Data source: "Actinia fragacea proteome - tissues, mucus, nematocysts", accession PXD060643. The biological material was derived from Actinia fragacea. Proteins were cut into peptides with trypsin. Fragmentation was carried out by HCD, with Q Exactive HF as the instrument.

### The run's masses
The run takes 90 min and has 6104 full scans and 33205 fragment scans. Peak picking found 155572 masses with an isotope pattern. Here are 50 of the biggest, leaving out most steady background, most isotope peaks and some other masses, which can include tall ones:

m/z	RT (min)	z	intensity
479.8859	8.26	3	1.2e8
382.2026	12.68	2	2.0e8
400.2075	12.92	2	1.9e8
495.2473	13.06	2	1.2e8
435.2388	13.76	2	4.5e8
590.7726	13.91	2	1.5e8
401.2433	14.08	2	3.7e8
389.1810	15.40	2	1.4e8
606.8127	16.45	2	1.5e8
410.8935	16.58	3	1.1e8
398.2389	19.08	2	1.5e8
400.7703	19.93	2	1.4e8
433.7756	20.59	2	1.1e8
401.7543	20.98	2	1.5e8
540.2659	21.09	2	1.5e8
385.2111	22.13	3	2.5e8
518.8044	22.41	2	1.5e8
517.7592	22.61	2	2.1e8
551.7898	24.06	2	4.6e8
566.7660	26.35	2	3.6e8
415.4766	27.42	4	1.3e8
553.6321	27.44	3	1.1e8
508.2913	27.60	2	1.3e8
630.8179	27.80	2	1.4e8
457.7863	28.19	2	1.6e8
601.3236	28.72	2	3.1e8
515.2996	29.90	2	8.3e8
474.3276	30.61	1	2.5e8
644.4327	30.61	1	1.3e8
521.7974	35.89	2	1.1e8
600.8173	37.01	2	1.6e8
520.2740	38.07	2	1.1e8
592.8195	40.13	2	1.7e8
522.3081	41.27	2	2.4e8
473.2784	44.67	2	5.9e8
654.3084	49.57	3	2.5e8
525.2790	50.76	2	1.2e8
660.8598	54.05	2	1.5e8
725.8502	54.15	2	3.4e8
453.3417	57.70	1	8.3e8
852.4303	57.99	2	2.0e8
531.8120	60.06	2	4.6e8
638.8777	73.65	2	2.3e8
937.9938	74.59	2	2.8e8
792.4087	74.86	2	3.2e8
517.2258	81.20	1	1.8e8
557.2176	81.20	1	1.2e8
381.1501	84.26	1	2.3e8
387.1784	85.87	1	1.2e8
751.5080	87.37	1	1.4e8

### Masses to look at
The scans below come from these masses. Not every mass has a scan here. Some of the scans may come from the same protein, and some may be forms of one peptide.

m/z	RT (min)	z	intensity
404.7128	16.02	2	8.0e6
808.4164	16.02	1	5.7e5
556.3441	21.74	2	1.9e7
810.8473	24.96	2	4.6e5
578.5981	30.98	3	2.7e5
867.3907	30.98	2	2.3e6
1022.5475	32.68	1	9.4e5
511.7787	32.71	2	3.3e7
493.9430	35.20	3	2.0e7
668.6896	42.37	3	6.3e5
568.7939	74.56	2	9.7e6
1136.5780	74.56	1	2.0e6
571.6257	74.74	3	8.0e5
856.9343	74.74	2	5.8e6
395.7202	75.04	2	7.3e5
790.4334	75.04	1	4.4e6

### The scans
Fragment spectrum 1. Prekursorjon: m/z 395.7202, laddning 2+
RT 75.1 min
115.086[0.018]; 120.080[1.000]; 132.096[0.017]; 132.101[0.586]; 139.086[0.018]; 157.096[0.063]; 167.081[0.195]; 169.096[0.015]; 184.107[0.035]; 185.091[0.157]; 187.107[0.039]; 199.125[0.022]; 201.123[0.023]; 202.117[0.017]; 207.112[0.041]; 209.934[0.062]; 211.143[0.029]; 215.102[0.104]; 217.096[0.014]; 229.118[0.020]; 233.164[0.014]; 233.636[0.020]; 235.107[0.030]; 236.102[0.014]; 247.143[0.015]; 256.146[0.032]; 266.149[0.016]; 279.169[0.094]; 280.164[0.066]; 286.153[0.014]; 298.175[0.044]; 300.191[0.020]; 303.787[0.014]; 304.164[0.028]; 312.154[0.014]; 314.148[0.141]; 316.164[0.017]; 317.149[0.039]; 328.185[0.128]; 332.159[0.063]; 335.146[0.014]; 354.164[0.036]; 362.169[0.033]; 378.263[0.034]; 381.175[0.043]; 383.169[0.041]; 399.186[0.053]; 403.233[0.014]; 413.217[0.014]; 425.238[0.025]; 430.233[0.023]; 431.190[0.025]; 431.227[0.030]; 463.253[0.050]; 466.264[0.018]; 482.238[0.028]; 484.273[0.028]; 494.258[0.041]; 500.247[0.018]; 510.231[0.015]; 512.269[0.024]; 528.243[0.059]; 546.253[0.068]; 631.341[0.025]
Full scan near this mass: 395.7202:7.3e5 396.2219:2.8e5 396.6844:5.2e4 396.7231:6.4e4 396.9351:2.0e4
Call: VDLPSFL
Match probability: 0.90
Protein: Ganglioside GM2 activator-like (LOC116307943, A0A6P8J8N3, Actinia tenebrosa)
Peak labels: 120.08 -> immonium F; 132.10 -> y1; 157.10 -> internal PS-CO; 167.08 -> internal PS-H2O; 185.09 -> internal PS; 187.11 -> a2; 201.12 -> internal DL-CO; 207.11 -> internal SF-CO; 211.14 -> internal LP; 215.10 -> b2; 217.10 -> internal SF-H2O; 229.12 -> internal DL; 235.11 -> internal SF; 279.17 -> y2; 280.16 -> internal LPS-H2O; 298.18 -> internal LPS; 300.19 -> a3; 314.15 -> internal PSF-H2O; 328.19 -> b3; 332.16 -> internal PSF; 425.24 -> b4; 463.25 -> y4; 484.27 -> a5; 494.26 -> b5-H2O; 512.27 -> b5

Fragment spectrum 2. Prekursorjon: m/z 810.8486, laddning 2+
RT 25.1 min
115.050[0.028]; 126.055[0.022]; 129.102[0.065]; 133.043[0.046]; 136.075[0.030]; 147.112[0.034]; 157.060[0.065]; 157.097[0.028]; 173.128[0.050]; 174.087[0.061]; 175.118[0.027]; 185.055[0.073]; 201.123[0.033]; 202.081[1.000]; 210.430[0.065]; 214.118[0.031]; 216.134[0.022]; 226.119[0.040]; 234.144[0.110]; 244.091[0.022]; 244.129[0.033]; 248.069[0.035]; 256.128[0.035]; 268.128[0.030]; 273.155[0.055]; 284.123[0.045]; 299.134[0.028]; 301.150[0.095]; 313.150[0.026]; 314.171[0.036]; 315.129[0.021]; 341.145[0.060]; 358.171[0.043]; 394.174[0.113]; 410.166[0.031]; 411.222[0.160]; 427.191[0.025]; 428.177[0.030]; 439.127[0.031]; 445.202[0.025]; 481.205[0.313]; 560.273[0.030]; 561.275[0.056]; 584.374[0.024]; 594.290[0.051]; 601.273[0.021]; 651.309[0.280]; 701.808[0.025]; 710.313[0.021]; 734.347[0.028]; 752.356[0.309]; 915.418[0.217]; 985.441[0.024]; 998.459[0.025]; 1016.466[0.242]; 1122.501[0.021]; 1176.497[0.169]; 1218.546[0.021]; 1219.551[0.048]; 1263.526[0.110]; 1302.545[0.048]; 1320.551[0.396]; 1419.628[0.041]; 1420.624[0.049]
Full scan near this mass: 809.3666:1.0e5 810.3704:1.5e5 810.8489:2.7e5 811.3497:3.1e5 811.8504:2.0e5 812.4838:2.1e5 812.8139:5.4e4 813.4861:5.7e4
Call: SNVGSC[Carbamidomethyl]TYTGLSC[Carbamidomethyl]SK
Match probability: 0.99
Protein: Ganglioside GM2 activator-like (LOC116307943, A0A6P8J8N3, Actinia tenebrosa)
Peak labels: 129.10 -> y1-H2O; 133.04 -> immonium C(cam); 136.08 -> immonium Y; 147.11 -> y1; 157.10 -> internal VG; 173.13 -> internal LS-CO; 174.09 -> a2; 185.06 -> b2-NH3; 201.12 -> internal LS; 202.08 -> b2; 214.12 -> internal NV; 216.13 -> y2-H2O; 226.12 -> internal VGS-H2O; 234.14 -> y2; 244.13 -> internal VGS; 248.07 -> internal SC[Carbamidomethyl]; 273.16 -> a3; 284.12 -> b3-NH3; 301.15 -> b3; 341.15 -> b4-NH3; 358.17 -> b4; 394.17 -> y3; 427.19 -> b5-H2O; 428.18 -> b5-NH3; 445.20 -> b5; 481.21 -> y4; 594.29 -> y5; 651.31 -> y6; 710.31 -> y13++; 734.35 -> y7-H2O; 752.36 -> y7; 915.42 -> y8; 998.46 -> y9-H2O; 1016.47 -> y9; 1176.50 -> y10; 1263.53 -> y11; 1302.55 -> y12-H2O; 1320.55 -> y12; 1419.63 -> y13; 1420.62 -> y13 isotope

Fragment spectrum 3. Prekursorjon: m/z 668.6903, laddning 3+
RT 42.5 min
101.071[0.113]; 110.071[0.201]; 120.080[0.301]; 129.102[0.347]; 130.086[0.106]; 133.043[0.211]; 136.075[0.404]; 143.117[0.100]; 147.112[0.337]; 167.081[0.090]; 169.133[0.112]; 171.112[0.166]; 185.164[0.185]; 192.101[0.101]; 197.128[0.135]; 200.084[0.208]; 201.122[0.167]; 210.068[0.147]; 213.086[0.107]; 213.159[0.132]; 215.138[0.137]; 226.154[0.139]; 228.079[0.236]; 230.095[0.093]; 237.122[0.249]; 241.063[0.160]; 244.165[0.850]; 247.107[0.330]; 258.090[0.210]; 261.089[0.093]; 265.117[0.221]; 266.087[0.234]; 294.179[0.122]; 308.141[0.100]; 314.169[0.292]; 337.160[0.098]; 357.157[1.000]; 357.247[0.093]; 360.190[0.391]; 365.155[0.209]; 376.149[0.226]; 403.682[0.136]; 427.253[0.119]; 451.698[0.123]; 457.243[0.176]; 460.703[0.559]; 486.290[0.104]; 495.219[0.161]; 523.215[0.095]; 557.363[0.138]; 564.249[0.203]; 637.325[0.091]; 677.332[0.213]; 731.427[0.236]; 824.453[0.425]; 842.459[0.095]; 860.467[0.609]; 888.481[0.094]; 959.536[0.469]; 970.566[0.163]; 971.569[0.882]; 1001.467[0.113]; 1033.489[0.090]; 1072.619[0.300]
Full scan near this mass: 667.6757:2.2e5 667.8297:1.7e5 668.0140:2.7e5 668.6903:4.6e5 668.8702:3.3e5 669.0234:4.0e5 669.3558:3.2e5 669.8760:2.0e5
Call: C[Carbamidomethyl]PVPAGSHNLPTTTITLPK
Match probability: 0.90
Protein: Ganglioside GM2 activator-like (LOC116307943, A0A6P8J8N3, Actinia tenebrosa)
Peak labels: 110.07 -> immonium H; 129.10 -> y1-H2O; 130.09 -> y1-NH3; 133.04 -> a1; 147.11 -> y1; 226.15 -> y2-H2O; 230.10 -> a2; 244.17 -> y2; 258.09 -> b2; 294.18 -> internal PVP; 357.16 -> b3; 357.25 -> y3; 403.68 -> b8++; 451.70 -> b9-H2O++; 460.70 -> b9++; 486.29 -> y9++; 564.25 -> internal PAGSHN; 824.45 -> y16++; 971.57 -> y9; 1033.49 -> b10

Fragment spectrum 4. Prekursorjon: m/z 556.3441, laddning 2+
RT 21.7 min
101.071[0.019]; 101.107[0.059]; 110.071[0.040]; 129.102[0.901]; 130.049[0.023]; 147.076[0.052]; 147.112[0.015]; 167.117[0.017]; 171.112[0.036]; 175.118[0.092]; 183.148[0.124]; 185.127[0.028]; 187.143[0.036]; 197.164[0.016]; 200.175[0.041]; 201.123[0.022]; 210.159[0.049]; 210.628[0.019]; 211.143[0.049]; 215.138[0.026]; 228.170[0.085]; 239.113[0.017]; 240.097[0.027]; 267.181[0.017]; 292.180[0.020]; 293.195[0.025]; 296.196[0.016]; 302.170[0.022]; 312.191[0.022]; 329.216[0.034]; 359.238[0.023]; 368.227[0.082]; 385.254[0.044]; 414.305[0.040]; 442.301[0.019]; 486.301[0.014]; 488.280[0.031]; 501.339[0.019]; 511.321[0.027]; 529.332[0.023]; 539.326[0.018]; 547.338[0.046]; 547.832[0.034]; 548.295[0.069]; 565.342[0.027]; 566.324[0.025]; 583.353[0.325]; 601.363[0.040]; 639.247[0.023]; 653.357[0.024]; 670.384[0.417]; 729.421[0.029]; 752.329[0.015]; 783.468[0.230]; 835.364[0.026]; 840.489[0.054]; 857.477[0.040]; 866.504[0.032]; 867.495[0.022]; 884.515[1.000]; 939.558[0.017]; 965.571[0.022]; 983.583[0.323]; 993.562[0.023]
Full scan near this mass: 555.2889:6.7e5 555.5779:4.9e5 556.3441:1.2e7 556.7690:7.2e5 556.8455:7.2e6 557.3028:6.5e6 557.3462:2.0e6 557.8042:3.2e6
Call: KVTLSPTPVR[Methyl]
Match probability: 0.35
Protein: Ganglioside GM2 activator-like (LOC116307943, A0A6P8J8N3, Actinia tenebrosa), if the peptide is right
Peak labels: 101.11 -> a1; 187.14 -> internal TL-CO; 200.18 -> a2; 201.12 -> internal VT; 210.16 -> b2-H2O; 211.14 -> b2-NH3; 215.14 -> internal TL; 228.17 -> b2; 292.18 -> y5++; 302.17 -> internal TLS; 312.19 -> b3-NH3; 329.22 -> b3; 368.23 -> y3-NH3; 385.25 -> y3; 414.31 -> a4; 442.30 -> b4; 486.30 -> y4; 501.34 -> a5; 511.32 -> b5-H2O; 529.33 -> b5; 547.34 -> parent-H2O++; 547.83 -> parent-NH3++; 565.34 -> y5-H2O; 566.32 -> y5-NH3; 583.35 -> y5; 653.36 -> y6-NH3; 670.38 -> y6; 783.47 -> y7; 866.50 -> y8-H2O; 867.50 -> y8-NH3; 884.52 -> y8; 965.57 -> y9-H2O; 983.58 -> y9

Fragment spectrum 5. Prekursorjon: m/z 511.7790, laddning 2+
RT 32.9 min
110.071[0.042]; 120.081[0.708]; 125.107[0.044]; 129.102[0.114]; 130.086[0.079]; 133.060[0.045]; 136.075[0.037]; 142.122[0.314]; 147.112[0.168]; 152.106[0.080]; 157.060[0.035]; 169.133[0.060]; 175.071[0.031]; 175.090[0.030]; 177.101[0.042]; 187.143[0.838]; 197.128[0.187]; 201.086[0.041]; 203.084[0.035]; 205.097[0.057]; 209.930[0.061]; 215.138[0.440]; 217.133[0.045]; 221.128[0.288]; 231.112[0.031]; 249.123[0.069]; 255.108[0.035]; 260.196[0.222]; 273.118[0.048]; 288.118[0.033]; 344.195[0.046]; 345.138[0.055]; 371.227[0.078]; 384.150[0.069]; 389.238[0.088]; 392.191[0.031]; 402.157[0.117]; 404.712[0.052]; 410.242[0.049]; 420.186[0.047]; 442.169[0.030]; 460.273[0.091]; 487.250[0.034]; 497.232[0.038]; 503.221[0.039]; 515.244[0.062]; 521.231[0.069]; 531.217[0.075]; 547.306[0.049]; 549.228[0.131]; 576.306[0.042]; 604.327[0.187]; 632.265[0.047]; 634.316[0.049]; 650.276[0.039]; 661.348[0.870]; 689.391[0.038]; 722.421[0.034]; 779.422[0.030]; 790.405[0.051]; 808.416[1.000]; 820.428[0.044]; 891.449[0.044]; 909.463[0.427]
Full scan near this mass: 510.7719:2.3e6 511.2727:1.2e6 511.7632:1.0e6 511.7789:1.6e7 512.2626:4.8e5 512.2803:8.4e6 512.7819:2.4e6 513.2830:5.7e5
Call: ITFGGSAEIK
Match probability: 0.99
Protein: Ganglioside GM2 activator-like (LOC116307943, A0A6P8J8N3, Actinia tenebrosa)
Peak labels: 120.08 -> immonium F; 129.10 -> y1-H2O; 130.09 -> y1-NH3; 147.11 -> y1; 177.10 -> internal FG-CO; 187.14 -> a2; 197.13 -> b2-H2O; 201.09 -> internal AE; 205.10 -> internal FG; 215.14 -> b2; 221.13 -> internal TF-CO; 231.11 -> internal TF-H2O; 249.12 -> internal TF; 260.20 -> y2; 273.12 -> internal GGSA; 288.12 -> internal SAE; 344.20 -> b3-H2O; 345.14 -> internal GSAE; 371.23 -> y3-H2O; 389.24 -> y3; 404.71 -> y8++; 460.27 -> y4; 547.31 -> y5; 604.33 -> y6; 634.32 -> b7; 661.35 -> y7; 790.41 -> y8-H2O; 808.42 -> y8; 891.45 -> y9-H2O; 909.46 -> y9

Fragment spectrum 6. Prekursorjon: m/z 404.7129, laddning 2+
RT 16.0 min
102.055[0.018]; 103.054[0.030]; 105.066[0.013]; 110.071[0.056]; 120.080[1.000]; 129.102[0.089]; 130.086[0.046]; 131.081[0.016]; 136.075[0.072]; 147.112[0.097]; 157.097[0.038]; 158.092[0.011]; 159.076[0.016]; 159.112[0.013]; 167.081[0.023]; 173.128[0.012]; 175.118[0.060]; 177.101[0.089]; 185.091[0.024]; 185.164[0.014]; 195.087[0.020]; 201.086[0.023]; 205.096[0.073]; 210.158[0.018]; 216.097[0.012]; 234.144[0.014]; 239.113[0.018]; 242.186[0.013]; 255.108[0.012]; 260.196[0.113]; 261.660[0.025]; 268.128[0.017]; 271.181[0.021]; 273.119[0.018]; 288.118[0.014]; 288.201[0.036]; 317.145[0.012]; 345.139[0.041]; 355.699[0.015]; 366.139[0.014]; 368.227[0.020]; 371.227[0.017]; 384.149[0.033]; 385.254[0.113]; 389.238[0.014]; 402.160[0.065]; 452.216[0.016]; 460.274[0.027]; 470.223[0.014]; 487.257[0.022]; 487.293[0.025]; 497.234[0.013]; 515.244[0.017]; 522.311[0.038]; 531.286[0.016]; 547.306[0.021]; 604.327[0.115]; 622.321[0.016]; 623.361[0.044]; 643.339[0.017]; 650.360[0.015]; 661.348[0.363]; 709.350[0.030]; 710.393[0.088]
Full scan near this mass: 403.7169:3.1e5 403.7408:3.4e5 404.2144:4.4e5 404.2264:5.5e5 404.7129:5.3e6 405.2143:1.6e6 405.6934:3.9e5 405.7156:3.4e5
Against scan 5, this peptide measures about 214.13 Da lighter. Recurring here: scan 5's y1, y2, y3, y4, y5, y6 and y7.
Call: FGGSAEIK
Match probability: 0.99
Protein: Ganglioside GM2 activator-like (LOC116307943, A0A6P8J8N3, Actinia tenebrosa)
Peak labels: 102.06 -> immonium E; 120.08 -> immonium F; 129.10 -> y1-H2O; 130.09 -> y1-NH3; 131.08 -> internal SA-CO; 147.11 -> y1; 159.08 -> internal SA; 177.10 -> a2; 201.09 -> internal AE; 205.10 -> b2; 216.10 -> internal GSA; 242.19 -> y2-H2O; 260.20 -> y2; 273.12 -> internal GGSA; 288.12 -> internal SAE; 345.14 -> internal GSAE; 371.23 -> y3-H2O; 389.24 -> y3; 460.27 -> y4; 547.31 -> y5; 604.33 -> y6; 643.34 -> y7-H2O; 661.35 -> y7

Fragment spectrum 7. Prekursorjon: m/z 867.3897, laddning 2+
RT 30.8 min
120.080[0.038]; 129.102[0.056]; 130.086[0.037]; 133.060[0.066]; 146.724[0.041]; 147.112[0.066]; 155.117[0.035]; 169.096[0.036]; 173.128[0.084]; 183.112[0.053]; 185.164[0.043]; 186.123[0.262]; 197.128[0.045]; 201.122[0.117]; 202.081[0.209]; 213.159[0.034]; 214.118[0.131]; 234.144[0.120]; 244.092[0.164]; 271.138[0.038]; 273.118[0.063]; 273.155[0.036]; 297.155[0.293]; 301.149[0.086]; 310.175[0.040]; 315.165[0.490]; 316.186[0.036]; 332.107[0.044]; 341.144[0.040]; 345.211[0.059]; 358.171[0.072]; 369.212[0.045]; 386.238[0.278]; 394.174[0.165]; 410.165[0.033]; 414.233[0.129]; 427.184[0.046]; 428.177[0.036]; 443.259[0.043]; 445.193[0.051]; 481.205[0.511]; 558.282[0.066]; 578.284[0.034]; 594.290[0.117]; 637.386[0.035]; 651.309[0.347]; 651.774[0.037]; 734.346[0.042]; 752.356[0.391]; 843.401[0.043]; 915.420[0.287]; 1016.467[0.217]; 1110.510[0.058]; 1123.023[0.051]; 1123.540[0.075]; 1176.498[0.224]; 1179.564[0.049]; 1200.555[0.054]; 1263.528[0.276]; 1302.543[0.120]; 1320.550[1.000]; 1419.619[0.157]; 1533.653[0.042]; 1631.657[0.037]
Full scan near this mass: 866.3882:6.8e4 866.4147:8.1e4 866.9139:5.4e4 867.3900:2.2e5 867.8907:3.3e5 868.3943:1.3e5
Against scan 2, this peptide measures about 113.08 Da heavier. The peaks in common include that scan's y6, y7, y8, y9, y10, y11, y12 and y13. Shifted by that mass: scan 2's b2 to 315.17 (b3 here), b3 to 414.23 (b4 here), b5 to 558.28 (b6 here).
Call: ISNVGSC[Carbamidomethyl]TYTGLSC[Carbamidomethyl]SK
Match probability: 0.99
Protein: Ganglioside GM2 activator-like (LOC116307943, A0A6P8J8N3, Actinia tenebrosa)
Peak labels: 129.10 -> y1-H2O; 130.09 -> y1-NH3; 147.11 -> y1; 173.13 -> a2; 183.11 -> b2-H2O; 186.12 -> internal NV-CO; 201.12 -> b2; 202.08 -> internal SN; 214.12 -> internal NV; 234.14 -> y2; 271.14 -> internal NVG; 297.16 -> b3-H2O; 301.15 -> internal SNV; 315.17 -> b3; 358.17 -> internal SNVG; 386.24 -> a4; 394.17 -> y3; 414.23 -> b4; 481.21 -> y4; 558.28 -> b6; 594.29 -> y5; 651.31 -> y6; 651.77 -> y12-H2O++; 734.35 -> y7-H2O; 752.36 -> y7; 915.42 -> y8; 1016.47 -> y9; 1176.50 -> y10; 1263.53 -> y11; 1302.54 -> y12-H2O; 1320.55 -> y12; 1419.62 -> y13; 1533.65 -> y14

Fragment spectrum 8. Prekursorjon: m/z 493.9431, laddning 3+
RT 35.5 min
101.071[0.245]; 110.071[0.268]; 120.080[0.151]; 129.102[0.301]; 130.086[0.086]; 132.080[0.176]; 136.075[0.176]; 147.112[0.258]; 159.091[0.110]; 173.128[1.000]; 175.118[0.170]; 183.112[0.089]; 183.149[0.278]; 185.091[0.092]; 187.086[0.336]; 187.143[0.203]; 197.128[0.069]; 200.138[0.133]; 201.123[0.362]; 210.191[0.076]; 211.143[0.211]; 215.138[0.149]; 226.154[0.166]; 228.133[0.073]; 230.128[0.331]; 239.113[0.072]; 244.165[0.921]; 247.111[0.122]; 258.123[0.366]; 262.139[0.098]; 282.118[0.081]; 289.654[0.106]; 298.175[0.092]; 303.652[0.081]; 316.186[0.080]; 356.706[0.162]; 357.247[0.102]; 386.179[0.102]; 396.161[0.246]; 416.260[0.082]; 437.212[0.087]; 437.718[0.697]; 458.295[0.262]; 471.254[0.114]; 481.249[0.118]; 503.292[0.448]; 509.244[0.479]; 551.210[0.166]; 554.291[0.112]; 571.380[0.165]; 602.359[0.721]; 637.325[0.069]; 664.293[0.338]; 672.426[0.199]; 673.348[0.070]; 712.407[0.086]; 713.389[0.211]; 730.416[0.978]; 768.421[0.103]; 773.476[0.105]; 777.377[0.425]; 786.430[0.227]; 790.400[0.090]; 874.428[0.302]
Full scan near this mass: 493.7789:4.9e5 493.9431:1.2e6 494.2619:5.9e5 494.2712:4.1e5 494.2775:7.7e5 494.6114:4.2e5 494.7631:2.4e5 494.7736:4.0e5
Compared with scan 3, the neutral mass is about 524.24 Da lighter. Recurring here: scan 3's y1, y2 and y3. Moved by the same mass: scan 3's b10 to 509.24 (b5 here).
Call: GSHNLPTTTITLPK
Match probability: 0.99
Protein: Ganglioside GM2 activator-like (LOC116307943, A0A6P8J8N3, Actinia tenebrosa)
Peak labels: 110.07 -> immonium H; 129.10 -> y1-H2O; 130.09 -> y1-NH3; 147.11 -> y1; 226.15 -> y2-H2O; 244.17 -> y2; 282.12 -> b3; 298.18 -> internal TTI-H2O; 303.65 -> b6++; 316.19 -> internal TTI; 357.25 -> y3; 396.16 -> b4; 458.30 -> y4; 481.25 -> a5; 509.24 -> b5; 571.38 -> y5; 672.43 -> y6; 773.48 -> y7

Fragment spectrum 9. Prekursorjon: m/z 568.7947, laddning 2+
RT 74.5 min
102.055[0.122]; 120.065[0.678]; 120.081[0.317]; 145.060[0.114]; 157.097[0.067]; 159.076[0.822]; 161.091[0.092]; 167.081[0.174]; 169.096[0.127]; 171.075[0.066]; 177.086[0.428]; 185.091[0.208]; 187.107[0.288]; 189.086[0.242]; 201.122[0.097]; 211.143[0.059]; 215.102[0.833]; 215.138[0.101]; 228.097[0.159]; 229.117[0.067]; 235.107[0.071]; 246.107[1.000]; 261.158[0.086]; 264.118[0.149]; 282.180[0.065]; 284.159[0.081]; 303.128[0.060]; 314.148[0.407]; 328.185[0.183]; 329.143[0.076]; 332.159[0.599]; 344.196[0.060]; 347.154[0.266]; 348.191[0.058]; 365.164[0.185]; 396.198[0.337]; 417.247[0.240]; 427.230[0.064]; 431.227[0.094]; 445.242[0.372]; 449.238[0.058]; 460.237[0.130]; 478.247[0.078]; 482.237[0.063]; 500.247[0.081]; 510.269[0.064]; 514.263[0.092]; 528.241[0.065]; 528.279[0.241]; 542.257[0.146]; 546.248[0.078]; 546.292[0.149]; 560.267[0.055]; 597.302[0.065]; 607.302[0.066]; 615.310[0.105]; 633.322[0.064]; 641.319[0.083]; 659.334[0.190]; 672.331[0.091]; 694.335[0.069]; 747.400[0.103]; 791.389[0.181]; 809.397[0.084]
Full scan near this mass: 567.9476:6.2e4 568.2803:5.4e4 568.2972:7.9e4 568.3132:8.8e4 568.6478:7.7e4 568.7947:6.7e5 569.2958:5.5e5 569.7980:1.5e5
Compared with scan 1, this peptide measures about 346.15 Da heavier. Recurring here: scan 1's b2 and b3. Moved by the same mass: scan 1's y1 to 478.25 (y5 here), y4 to 809.40 (y8 here).
Call: VDLPSFLTSGT
Match probability: 0.99
Protein: Ganglioside GM2 activator-like (LOC116307943, A0A6P8J8N3, Actinia tenebrosa)
Peak labels: 102.06 -> y1-H2O; 120.07 -> y1; 120.08 -> immonium F; 145.06 -> internal SG; 157.10 -> internal PS-CO; 159.08 -> y2-H2O; 161.09 -> internal TS-CO; 167.08 -> internal PS-H2O; 171.08 -> internal TS-H2O; 177.09 -> y2; 185.09 -> internal PS; 187.11 -> a2; 189.09 -> internal TS; 201.12 -> internal DL-CO; 211.14 -> internal LP; 215.10 -> b2; 215.14 -> internal LT; 229.12 -> internal DL; 235.11 -> internal SF; 246.11 -> y3-H2O; 261.16 -> internal FL; 264.12 -> y3; 314.15 -> internal PSF-H2O; 328.19 -> b3; 332.16 -> internal PSF; 347.15 -> y4-H2O; 348.19 -> internal SFL; 365.16 -> y4; 445.24 -> internal LPSF; 449.24 -> internal SFLT; 460.24 -> y5-H2O; 478.25 -> y5; 546.29 -> internal PSFLT; 607.30 -> y6-H2O; 633.32 -> internal PSFLTS; 659.33 -> b6; 694.34 -> y7-H2O; 791.39 -> y8-H2O; 809.40 -> y8

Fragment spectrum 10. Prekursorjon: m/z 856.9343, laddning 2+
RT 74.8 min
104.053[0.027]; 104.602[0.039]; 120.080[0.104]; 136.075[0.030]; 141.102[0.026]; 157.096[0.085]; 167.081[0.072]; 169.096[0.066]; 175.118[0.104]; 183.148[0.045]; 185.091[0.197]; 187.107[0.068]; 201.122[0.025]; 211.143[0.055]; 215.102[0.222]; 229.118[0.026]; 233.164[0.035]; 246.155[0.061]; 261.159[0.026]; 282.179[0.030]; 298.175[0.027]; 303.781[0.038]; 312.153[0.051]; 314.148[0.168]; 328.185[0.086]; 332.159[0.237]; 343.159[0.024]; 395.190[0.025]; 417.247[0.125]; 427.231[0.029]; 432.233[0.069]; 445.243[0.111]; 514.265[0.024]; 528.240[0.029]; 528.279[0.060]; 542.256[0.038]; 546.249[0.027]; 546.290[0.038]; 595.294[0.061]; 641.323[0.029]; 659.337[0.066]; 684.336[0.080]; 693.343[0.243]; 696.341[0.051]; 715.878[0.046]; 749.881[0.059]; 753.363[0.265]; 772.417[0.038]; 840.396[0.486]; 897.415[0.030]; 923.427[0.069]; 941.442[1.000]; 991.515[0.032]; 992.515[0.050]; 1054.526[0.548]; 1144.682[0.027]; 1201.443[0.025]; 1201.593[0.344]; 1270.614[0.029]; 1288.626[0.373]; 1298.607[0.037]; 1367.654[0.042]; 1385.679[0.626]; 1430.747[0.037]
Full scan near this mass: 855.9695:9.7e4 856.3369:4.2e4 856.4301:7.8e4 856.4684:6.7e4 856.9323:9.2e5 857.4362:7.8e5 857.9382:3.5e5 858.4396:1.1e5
Compared with scan 9, the neutral mass is about 576.28 Da heavier. Shared peaks include scan 9's b2, b3 and b6. Shifted by that mass: that scan's y1 to 696.34 (y5 here), y2 to 753.36 (y6 here), y3 to 840.40 (y7 here), y4 to 941.44 (y8 here), y5 to 1054.53 (y9 here).
Call: VDLPSFLTSGTYWAR
Match probability: 0.99
Protein: Ganglioside GM2 activator-like (LOC116307943, A0A6P8J8N3, Actinia tenebrosa)
Peak labels: 120.08 -> immonium F; 136.08 -> immonium Y; 157.10 -> internal PS-CO; 167.08 -> internal PS-H2O; 175.12 -> y1; 183.15 -> internal LP-CO; 185.09 -> internal PS; 187.11 -> a2; 201.12 -> internal DL-CO; 211.14 -> internal LP; 215.10 -> b2; 229.12 -> internal DL; 233.16 -> internal FL-CO; 246.16 -> y2; 261.16 -> internal FL; 298.18 -> internal LPS; 314.15 -> internal PSF-H2O; 328.19 -> b3; 332.16 -> internal PSF; 432.23 -> y3; 445.24 -> internal LPSF; 546.29 -> internal PSFLT; 595.29 -> y4; 641.32 -> b6-H2O; 659.34 -> b6; 684.34 -> y12-H2O++; 693.34 -> y12++; 696.34 -> y5; 749.88 -> y13++; 753.36 -> y6; 772.42 -> b7; 840.40 -> y7; 923.43 -> y8-H2O; 941.44 -> y8; 1054.53 -> y9; 1201.59 -> y10; 1270.61 -> y11-H2O; 1288.63 -> y11; 1385.68 -> y12

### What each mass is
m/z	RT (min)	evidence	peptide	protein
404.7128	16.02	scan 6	FGGSAEIK	Ganglioside GM2 activator-like (A0A6P8J8N3)
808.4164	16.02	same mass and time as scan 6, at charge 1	FGGSAEIK	Ganglioside GM2 activator-like (A0A6P8J8N3)
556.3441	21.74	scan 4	KVTLSPTPVR[Methyl] (only a guess)	Ganglioside GM2 activator-like (A0A6P8J8N3), if the peptide is right
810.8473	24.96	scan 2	SNVGSC[Carbamidomethyl]TYTGLSC[Carbamidomethyl]SK	Ganglioside GM2 activator-like (A0A6P8J8N3)
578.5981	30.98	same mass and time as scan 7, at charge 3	ISNVGSC[Carbamidomethyl]TYTGLSC[Carbamidomethyl]SK	Ganglioside GM2 activator-like (A0A6P8J8N3)
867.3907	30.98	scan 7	ISNVGSC[Carbamidomethyl]TYTGLSC[Carbamidomethyl]SK	Ganglioside GM2 activator-like (A0A6P8J8N3)
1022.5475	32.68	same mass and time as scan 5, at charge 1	ITFGGSAEIK	Ganglioside GM2 activator-like (A0A6P8J8N3)
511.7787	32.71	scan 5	ITFGGSAEIK	Ganglioside GM2 activator-like (A0A6P8J8N3)
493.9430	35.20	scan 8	GSHNLPTTTITLPK	Ganglioside GM2 activator-like (A0A6P8J8N3)
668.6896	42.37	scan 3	C[Carbamidomethyl]PVPAGSHNLPTTTITLPK	Ganglioside GM2 activator-like (A0A6P8J8N3)
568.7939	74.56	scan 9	VDLPSFLTSGT	Ganglioside GM2 activator-like (A0A6P8J8N3)
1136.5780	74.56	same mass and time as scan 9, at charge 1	VDLPSFLTSGT	Ganglioside GM2 activator-like (A0A6P8J8N3)
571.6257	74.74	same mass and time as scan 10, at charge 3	VDLPSFLTSGTYWAR	Ganglioside GM2 activator-like (A0A6P8J8N3)
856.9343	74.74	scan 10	VDLPSFLTSGTYWAR	Ganglioside GM2 activator-like (A0A6P8J8N3)
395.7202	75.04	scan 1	VDLPSFL	Ganglioside GM2 activator-like (A0A6P8J8N3)
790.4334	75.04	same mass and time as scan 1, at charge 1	VDLPSFL	Ganglioside GM2 activator-like (A0A6P8J8N3)

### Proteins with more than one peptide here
- Scans 1, 2, 3, 5, 6, 7, 8, 9 and 10: 9 peptides of Ganglioside GM2 activator-like (LOC116307943, A0A6P8J8N3, Actinia tenebrosa). These scans cover residues 52-61, 91-106 and 117-150 of its 172 residues. Scan 4 may belong here too.